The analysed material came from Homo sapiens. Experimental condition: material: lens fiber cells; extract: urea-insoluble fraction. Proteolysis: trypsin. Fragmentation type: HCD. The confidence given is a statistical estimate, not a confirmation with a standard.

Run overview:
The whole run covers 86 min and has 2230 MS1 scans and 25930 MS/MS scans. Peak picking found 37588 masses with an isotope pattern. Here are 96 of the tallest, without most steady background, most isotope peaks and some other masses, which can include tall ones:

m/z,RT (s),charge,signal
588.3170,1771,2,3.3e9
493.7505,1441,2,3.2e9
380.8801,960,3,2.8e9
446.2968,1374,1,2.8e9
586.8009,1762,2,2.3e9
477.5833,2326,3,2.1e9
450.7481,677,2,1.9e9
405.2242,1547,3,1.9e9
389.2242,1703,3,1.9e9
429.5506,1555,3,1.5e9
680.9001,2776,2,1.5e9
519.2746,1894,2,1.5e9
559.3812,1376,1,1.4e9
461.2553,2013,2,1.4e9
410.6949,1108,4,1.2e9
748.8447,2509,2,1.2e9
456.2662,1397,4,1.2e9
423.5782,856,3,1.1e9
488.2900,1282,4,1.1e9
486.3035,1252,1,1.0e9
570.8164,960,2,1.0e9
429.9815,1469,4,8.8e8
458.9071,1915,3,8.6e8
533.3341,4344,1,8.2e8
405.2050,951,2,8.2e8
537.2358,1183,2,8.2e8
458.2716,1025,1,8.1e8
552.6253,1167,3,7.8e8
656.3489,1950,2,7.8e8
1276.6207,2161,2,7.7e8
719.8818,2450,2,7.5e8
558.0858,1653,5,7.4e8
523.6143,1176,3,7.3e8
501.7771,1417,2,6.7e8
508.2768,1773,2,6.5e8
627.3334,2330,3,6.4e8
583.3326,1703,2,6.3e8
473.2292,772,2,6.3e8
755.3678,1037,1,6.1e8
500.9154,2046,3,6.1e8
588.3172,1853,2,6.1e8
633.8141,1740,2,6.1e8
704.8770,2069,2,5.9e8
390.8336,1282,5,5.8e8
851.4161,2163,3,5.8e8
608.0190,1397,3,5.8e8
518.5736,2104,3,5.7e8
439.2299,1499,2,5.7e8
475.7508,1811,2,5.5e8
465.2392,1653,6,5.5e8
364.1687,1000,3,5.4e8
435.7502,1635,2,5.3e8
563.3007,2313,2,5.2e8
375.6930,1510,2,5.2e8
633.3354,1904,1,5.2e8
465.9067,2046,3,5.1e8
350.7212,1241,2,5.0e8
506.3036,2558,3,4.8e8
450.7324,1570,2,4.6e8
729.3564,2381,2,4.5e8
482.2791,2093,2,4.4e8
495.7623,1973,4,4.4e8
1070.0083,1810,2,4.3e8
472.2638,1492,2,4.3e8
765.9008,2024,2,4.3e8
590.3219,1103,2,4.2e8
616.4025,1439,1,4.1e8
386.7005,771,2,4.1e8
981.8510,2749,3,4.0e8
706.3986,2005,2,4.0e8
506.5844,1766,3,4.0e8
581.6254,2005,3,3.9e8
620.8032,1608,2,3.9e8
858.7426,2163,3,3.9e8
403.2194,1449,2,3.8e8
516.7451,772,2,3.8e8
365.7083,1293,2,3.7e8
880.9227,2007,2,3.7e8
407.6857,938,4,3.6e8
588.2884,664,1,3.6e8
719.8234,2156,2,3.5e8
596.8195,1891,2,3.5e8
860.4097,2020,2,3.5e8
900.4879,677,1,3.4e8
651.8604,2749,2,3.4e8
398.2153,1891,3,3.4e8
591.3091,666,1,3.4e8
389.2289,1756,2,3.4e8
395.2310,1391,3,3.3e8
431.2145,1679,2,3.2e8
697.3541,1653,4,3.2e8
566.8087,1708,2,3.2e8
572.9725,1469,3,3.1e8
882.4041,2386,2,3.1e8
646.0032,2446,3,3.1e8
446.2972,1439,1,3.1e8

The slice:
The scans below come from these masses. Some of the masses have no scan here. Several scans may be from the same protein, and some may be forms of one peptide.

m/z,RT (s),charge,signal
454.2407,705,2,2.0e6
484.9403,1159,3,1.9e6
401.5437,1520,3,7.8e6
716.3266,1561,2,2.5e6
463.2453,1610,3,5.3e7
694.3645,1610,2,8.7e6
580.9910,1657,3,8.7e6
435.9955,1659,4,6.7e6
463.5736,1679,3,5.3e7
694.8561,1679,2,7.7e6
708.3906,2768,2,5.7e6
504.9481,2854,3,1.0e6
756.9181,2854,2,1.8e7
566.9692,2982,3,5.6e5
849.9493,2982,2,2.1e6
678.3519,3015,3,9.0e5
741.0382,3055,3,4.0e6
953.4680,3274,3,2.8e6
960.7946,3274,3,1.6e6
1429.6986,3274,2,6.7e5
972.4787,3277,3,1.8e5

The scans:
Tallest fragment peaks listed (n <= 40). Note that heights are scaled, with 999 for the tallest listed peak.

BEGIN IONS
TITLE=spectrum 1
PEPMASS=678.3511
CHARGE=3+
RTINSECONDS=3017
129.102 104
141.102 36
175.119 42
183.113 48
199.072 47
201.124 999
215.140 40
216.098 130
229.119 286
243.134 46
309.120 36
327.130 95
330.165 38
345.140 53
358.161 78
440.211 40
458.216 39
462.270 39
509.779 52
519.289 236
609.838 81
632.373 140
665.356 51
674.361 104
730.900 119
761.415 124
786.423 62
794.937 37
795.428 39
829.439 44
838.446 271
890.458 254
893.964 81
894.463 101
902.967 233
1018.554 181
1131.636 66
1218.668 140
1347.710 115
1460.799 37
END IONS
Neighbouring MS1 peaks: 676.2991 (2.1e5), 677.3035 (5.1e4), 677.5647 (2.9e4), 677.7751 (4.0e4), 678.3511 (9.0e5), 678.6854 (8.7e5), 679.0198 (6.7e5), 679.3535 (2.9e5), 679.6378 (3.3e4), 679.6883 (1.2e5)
Top hit: DLESQIESLKEELGSLSR
ID confidence: near certain
Annotation:
y1 175.119
a2 201.124
LE-CO internal 215.140
SQ internal 216.098
b2 229.119
LE internal 243.134
ESQ-H2O internal 327.130
a3 330.165
ESQ internal 345.140
b3 358.161
y4 462.270
y9++ 509.779
y5 519.289
y11++ 609.838
y6 632.373
y12-H2O++ 665.356
y12++ 674.361
y13++ 730.900
y7 761.415
y14-NH3++ 786.423
y14++ 794.937
y15-H2O++ 829.439
y15++ 838.446
y8 890.458
y16-H2O++ 893.964
y16-NH3++ 894.463
y16++ 902.967
y9 1018.554
y10 1131.636
y11 1218.668
y12 1347.710
y13 1460.799

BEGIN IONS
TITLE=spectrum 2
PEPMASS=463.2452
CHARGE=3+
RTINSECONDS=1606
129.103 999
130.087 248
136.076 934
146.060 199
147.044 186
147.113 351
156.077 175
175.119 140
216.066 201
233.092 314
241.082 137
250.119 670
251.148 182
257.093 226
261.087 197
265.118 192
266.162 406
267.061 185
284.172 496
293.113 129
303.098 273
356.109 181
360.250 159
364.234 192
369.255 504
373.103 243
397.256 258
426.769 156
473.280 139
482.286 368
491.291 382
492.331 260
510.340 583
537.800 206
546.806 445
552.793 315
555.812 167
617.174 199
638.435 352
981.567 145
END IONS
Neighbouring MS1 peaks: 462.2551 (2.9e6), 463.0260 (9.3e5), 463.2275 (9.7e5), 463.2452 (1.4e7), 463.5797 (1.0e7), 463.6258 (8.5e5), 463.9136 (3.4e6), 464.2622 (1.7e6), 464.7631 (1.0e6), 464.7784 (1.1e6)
Top hit: NYEEDVKLLHK
ID confidence: near certain
Annotation:
y1-H2O 129.103
y1-NH3 130.087
imm Y 136.076
y1 147.113
a2 250.119
LH internal 251.148
b2-NH3 261.087
YE-CO internal 265.118
y2-H2O 266.162
y2 284.172
YE internal 293.113
LLH internal 364.234
y6++ 369.255
y3 397.256
y7++ 426.769
y8-H2O++ 482.286
y8++ 491.291
y4-H2O 492.331
y4 510.340
y9-H2O++ 546.806
y9++ 555.812
y5 638.435
y8 981.567

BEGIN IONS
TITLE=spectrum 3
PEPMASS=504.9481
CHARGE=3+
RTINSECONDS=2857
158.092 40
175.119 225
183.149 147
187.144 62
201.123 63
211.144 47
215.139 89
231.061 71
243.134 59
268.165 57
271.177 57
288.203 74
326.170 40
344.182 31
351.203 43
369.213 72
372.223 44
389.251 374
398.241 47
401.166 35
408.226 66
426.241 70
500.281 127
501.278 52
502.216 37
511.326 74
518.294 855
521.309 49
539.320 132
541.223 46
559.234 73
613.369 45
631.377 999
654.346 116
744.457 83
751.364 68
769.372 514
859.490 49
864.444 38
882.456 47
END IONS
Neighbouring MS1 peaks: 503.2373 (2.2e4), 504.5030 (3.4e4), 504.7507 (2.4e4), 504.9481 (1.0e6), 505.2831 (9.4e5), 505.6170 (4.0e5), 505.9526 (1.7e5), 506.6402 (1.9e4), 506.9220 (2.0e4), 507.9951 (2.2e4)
Top hit: PIGTGLDDILETIR
ID confidence: near certain
Annotation:
y1-NH3 158.092
y1 175.119
a2 183.149
TI-CO internal 187.144
b2 211.144
TI internal 215.139
DD internal 231.061
LE internal 243.134
b3 268.165
y2-NH3 271.177
y2 288.203
LET-H2O internal 326.170
LET internal 344.182
b4-H2O 351.203
b4 369.213
y3-NH3 372.223
y3 389.251
GLDD internal 401.166
b5-H2O 408.226
y4-H2O 500.281
a6 511.326
y4 518.294
b6-H2O 521.309
b6 539.320
y5-H2O 613.369
y5 631.377
b7 654.346
y6 744.457
b8-H2O 751.364
b8 769.372
y7 859.490
b9-H2O 864.444
b9 882.456

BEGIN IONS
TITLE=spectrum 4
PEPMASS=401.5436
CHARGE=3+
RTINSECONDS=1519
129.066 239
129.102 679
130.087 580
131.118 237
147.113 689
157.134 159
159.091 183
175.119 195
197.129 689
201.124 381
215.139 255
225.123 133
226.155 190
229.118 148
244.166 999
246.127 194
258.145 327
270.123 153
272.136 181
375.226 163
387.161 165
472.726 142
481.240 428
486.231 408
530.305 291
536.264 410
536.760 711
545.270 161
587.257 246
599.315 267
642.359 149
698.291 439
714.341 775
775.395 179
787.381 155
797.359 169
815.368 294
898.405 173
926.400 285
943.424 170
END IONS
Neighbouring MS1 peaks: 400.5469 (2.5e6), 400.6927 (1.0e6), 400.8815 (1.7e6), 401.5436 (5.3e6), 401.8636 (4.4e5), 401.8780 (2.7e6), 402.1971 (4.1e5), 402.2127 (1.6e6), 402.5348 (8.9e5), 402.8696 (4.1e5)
Top hit: IQWERDVEK
ID confidence: near certain
Annotation:
y1-H2O 129.102
y1-NH3 130.087
y1 147.113
imm W 159.091
b2-NH3 225.123
y2-H2O 258.145
y3 375.226
y7-NH3++ 472.726
y7++ 481.240
y8-H2O++ 536.264
y8-NH3++ 536.760
y8++ 545.270
WERD internal 587.257
y6 775.395

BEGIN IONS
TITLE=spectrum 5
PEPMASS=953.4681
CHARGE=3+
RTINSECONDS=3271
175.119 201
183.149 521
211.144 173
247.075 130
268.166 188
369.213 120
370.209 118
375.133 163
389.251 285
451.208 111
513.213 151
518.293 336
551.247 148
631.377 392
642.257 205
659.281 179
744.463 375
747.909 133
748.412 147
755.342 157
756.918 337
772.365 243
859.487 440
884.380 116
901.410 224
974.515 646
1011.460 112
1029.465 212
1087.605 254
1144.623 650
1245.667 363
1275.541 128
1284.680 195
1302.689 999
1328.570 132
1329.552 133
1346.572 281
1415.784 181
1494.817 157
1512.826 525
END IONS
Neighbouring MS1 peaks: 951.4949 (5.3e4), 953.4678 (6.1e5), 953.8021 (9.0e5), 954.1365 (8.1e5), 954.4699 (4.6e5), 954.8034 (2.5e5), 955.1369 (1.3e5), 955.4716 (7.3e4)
Relative to scan 3, this peptide measures about 1345.56 Da heavier. Recurring here: scan 3's y1, y3, y4, y5, y6 and y7.
Top hit: QLAGC[Carbamidomethyl]ELEQMDAPIGTGLDDILETIR
ID confidence: near certain
Annotation:
y1 175.119
PI-CO internal 183.149
PI internal 211.144
MD internal 247.075
PIG internal 268.166
PIGT internal 369.213
b4 370.209
QMD internal 375.133
y3 389.251
b5-NH3 513.213
y4 518.293
y5 631.377
b6-NH3 642.257
b6 659.281
y6 744.463
y14-H2O++ 747.909
y14-H2O++ 13C 748.412
b7-NH3 755.342
y14++ 756.918
b7 772.365
y7 859.487
b8-NH3 884.380
b8 901.410
y8 974.515
b9-H2O 1011.460
b9 1029.465
y9 1087.605
y10 1144.623
y11 1245.667
b11 1275.541
y12-H2O 1284.680
y12 1302.689
b12-H2O 1328.570
b12-NH3 1329.552
b12 1346.572
y13 1415.784
y14-H2O 1494.817
y14 1512.826

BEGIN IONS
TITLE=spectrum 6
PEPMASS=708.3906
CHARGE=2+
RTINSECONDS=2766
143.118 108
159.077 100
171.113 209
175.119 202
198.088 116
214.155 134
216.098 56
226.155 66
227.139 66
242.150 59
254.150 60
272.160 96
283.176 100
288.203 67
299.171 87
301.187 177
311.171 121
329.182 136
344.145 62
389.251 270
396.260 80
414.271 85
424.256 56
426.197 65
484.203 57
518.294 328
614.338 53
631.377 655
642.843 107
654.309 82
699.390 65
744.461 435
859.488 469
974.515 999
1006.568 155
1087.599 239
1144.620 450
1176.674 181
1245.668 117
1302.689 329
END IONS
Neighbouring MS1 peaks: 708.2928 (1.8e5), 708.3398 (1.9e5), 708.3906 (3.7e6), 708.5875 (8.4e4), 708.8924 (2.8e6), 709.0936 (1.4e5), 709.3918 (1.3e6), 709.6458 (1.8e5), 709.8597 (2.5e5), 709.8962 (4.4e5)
Relative to scan 3, this peptide measures about 97.06 Da lighter. Recurring here: that scan's y1, y2, y3, y4, y5, y6 and y7. Shifted by that mass: scan 3's b3 to 171.113 (b2 here), b4 to 272.160 (b3 here).
Top hit: IGTGLDDILETIR
ID confidence: near certain
Annotation:
a2 143.118
GT internal 159.077
b2 171.113
y1 175.119
GTG-H2O internal 198.088
GTG internal 216.098
b3-H2O 254.150
b3 272.160
y2 288.203
a4 301.187
b4-H2O 311.171
b4 329.182
LDD internal 344.145
y3 389.251
b5-H2O 424.256
y4 518.294
y11-H2O++ 614.338
y5 631.377
y12-H2O++ 642.843
b7-H2O 654.309
parent-H2O++ 699.390
y6 744.461
y7 859.488
y8 974.515
y9 1087.599
y10 1144.620
y11 1245.668
y12 1302.689

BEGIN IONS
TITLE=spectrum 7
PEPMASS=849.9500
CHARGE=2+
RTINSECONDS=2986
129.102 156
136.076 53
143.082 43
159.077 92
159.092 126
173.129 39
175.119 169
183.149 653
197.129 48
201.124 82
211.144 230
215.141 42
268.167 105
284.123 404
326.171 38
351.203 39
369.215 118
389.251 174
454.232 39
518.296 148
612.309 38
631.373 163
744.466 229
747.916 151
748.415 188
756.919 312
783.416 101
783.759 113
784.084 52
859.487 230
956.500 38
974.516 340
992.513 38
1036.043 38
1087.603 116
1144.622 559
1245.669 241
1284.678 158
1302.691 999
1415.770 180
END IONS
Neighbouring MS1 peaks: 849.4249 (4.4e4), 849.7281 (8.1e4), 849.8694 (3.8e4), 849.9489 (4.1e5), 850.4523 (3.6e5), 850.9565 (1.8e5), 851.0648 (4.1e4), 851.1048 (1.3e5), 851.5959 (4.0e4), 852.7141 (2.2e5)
Compared with scan 3, the neutral mass is about 186.06 Da heavier. Recurring here: that scan's y1, y3, y4, y5, y6 and y7. Moved by the same mass: scan 3's b3 to 454.232 (b5 here).
Top hit: DAPIGTGLDDILETIR
ID confidence: near certain
Annotation:
a2 159.077
y1 175.119
PI-CO internal 183.149
TI-H2O internal 197.129
PI internal 211.144
TI internal 215.141
PIG internal 268.167
b3 284.123
PIGT internal 369.215
y3 389.251
b5 454.232
y4 518.296
b7 612.309
y5 631.373
y6 744.466
y14-H2O++ 747.916
y14-NH3++ 748.415
y14++ 756.919
y7 859.487
y8-H2O 956.500
y8 974.516
y9 1087.603
y10 1144.622
y11 1245.669
y12-H2O 1284.678
y12 1302.691
y13 1415.770

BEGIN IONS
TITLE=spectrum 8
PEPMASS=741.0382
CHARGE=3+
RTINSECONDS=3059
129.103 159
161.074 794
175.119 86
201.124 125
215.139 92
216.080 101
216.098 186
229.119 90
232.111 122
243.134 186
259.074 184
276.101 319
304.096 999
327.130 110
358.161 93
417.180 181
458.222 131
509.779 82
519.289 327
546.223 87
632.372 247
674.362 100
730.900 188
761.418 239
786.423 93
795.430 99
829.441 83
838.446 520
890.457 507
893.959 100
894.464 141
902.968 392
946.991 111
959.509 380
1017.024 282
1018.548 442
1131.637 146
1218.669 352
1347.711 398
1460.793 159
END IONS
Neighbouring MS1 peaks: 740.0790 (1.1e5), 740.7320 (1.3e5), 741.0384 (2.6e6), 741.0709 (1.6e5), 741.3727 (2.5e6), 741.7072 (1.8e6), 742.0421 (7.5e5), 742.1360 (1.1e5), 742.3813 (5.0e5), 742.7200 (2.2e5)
Relative to scan 1, the neutral mass is about 188.06 Da heavier. Recurring here: scan 1's y10, y11, y12, y12++, y13, y13++, y15++ and y16++. Moved by the same mass: that scan's b2 to 417.180 (b3 here), b3 to 546.223 (b4 here).
Top hit: [Carbamidomethyl]-MDLESQIESLKEELGSLSR
ID confidence: likely
Lower-ranked matches: M[Carbamidomethyl]DLESQIESLKEELGSLSR (long shot)
Positional isomers that this scan does not fully resolve.
Annotation for the first candidate:
a1 161.074
y1 175.119
SL internal 201.124
LE-CO internal 215.139
SQ internal 216.098
DL internal 229.119
LE internal 243.134
a2 276.101
b2 304.096
DLE internal 358.161
b3 417.180
LESQ internal 458.222
y9++ 509.779
y5 519.289
b4 546.223
y6 632.372
y12++ 674.362
y13++ 730.900
y7 761.418
y14-NH3++ 786.423
y15-H2O++ 829.441
y15++ 838.446
y8 890.457
y16-H2O++ 893.959
y16-H2O++ 13C 894.464
y16++ 902.968
y17++ 959.509
y18++ 1017.024
y9 1018.548
y10 1131.637
y11 1218.669
y12 1347.711
y13 1460.793

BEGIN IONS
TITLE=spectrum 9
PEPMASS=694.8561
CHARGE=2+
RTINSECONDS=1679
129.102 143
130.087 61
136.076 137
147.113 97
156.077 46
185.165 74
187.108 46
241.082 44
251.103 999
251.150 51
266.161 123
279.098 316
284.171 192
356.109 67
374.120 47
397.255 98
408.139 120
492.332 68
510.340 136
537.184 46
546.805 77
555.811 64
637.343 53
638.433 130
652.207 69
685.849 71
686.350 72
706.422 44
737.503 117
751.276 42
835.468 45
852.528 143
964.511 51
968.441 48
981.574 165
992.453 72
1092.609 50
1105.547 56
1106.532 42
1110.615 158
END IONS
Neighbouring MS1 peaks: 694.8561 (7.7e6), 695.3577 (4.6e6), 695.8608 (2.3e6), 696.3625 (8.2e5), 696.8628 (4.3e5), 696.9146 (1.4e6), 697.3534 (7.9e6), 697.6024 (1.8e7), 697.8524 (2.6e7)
Against scan 2, the neutral mass is about 0.98 Da heavier. Recurring here: scan 2's y1, y2, y3, y4, y5, y8 and y9++.
Top hit: N[Deamidated]YEEDVKLLHK
ID confidence: near certain
Annotation:
y1-H2O 129.102
y1-NH3 130.087
imm Y 136.076
y1 147.113
a2 251.103
LH internal 251.150
y2-H2O 266.161
b2 279.098
y2 284.171
EED-H2O internal 356.109
EED internal 374.120
y3 397.255
b3 408.139
y4-H2O 492.332
y4 510.340
b4 537.184
y9-H2O++ 546.805
y9++ 555.811
y10++ 637.343
y5 638.433
b5 652.207
parent-H2O++ 685.849
parent-H2O++ 13C 686.350
y6 737.503
b6 751.276
y7 852.528
y8 981.574
b8 992.453
y9-H2O 1092.609
b9 1105.547
y9 1110.615

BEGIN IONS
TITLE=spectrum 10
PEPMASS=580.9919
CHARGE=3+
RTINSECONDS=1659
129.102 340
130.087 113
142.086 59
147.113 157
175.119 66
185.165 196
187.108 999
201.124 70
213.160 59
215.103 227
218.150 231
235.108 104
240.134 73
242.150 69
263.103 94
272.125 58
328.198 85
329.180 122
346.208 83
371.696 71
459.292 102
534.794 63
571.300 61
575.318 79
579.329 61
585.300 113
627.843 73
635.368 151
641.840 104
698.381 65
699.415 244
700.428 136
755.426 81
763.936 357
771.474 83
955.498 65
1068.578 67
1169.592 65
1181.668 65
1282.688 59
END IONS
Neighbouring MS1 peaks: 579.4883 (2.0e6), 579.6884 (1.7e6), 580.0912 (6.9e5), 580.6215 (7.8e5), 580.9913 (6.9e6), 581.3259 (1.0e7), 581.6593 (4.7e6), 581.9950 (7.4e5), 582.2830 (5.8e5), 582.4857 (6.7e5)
Top hit: DVEKNRVEAGALLQAK
ID confidence: near certain
Annotation:
y1-H2O 129.102
y1-NH3 130.087
y1 147.113
a2 187.108
y2-NH3 201.124
b2 215.103
y2 218.150
LQ internal 242.150
y3-H2O 328.198
y3-NH3 329.180
y3 346.208
b6++ 371.696
y4 459.292
parent-NH3+++ 575.318
b11++ 585.300
y12++ 635.368
b12++ 641.840
b13++ 698.381
y13++ 699.415
y14-NH3++ 755.426
y14++ 763.936
y8 771.474
b11 1169.592
b12 1282.688

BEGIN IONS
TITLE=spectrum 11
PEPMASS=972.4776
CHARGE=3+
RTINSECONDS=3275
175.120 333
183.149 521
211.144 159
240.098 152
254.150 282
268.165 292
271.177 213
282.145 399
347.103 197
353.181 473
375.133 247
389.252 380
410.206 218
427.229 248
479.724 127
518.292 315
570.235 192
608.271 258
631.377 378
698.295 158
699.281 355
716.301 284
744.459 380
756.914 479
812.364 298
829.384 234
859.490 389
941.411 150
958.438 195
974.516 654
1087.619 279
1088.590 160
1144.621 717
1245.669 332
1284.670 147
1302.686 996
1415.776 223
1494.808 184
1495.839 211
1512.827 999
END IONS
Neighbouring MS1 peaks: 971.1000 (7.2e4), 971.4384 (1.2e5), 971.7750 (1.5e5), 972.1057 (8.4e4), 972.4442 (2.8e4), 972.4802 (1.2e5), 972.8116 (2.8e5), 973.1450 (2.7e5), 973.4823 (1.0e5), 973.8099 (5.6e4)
Top hit: unidentified

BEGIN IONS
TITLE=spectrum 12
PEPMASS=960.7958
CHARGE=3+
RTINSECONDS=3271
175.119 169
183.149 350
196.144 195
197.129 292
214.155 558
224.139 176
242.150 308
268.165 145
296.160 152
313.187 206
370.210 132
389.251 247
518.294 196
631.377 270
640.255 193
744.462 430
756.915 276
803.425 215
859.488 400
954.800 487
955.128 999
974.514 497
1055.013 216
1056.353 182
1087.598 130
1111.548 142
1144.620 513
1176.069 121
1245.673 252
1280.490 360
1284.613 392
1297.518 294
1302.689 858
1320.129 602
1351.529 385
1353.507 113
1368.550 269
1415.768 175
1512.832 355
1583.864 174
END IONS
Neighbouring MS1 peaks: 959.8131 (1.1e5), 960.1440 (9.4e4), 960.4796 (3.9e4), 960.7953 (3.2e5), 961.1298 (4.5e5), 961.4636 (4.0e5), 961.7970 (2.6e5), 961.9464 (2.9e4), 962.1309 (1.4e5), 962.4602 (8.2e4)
Relative to scan 5, the neutral mass is about 21.98 Da heavier. The peaks in common include that scan's y8, y9, y10, y11, y12, y13, y14 and y14++. Shifted by that mass: that scan's b11 to 1297.518, b12 to 1368.550.
Top hit: QLAGC[Carbamidomethyl]ELEQMDAPIGTGLDDILETIR with a sodium ion in place of a proton (+21.982 Da); the site is not settled
ID confidence: very likely
Annotation:
y1 175.119
a2 214.155
b2-H2O 224.139
b2 242.150
PIG internal 268.165
b3-NH3 296.160
b3 313.187
b4 370.210
y3 389.251
y4 518.294
y5 631.377
y6 744.462
y14++ 756.915
y7 859.488
parent-H2O+++ 954.800
parent-NH3+++ 955.128
y8 974.514
y19++ 1055.013
y9 1087.598
y20++ 1111.548
y10 1144.620
y21++ 1176.069
y11 1245.673
b11-NH3 1280.490
b11 1297.518
y12 1302.689
y24++ 1320.129
b12-NH3 1351.529
b12 1368.550
y13 1415.768
y14 1512.832
y15 1583.864

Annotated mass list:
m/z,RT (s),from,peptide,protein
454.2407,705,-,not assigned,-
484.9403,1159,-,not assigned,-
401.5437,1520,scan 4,IQWERDVEK,BFSP2
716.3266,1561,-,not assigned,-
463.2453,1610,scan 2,NYEEDVKLLHK,BFSP2
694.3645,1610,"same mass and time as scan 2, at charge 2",NYEEDVKLLHK,BFSP2
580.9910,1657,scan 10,DVEKNRVEAGALLQAK,BFSP2
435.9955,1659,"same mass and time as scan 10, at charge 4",DVEKNRVEAGALLQAK,BFSP2
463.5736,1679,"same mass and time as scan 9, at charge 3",N[Deamidated]YEEDVKLLHK,BFSP2
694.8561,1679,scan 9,N[Deamidated]YEEDVKLLHK,BFSP2
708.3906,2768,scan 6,IGTGLDDILETIR,BFSP2
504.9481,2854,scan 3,PIGTGLDDILETIR,BFSP2
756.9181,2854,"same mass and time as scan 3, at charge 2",PIGTGLDDILETIR,BFSP2
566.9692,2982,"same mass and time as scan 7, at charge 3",DAPIGTGLDDILETIR,BFSP2
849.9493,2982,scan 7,DAPIGTGLDDILETIR,BFSP2
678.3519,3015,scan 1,DLESQIESLKEELGSLSR,BFSP2
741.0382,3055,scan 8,[Carbamidomethyl]-MDLESQIESLKEELGSLSR (site uncertain),BFSP2
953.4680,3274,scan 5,QLAGC[Carbamidomethyl]ELEQMDAPIGTGLDDILETIR,BFSP2
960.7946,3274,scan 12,QLAGC[Carbamidomethyl]ELEQMDAPIGTGLDDILETIR with a sodium ion in place of a proton (+21.982 Da); the site is not settled,BFSP2
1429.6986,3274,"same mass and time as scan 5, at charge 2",QLAGC[Carbamidomethyl]ELEQMDAPIGTGLDDILETIR,BFSP2
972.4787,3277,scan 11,not assigned,-

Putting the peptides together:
- Scans 1, 2, 3, 4, 5, 6, 7, 8, 9, 10 and 12: 9 peptides of Phakinin (BFSP2, Q13515). These scans cover residues 221-297 of its 415 residues.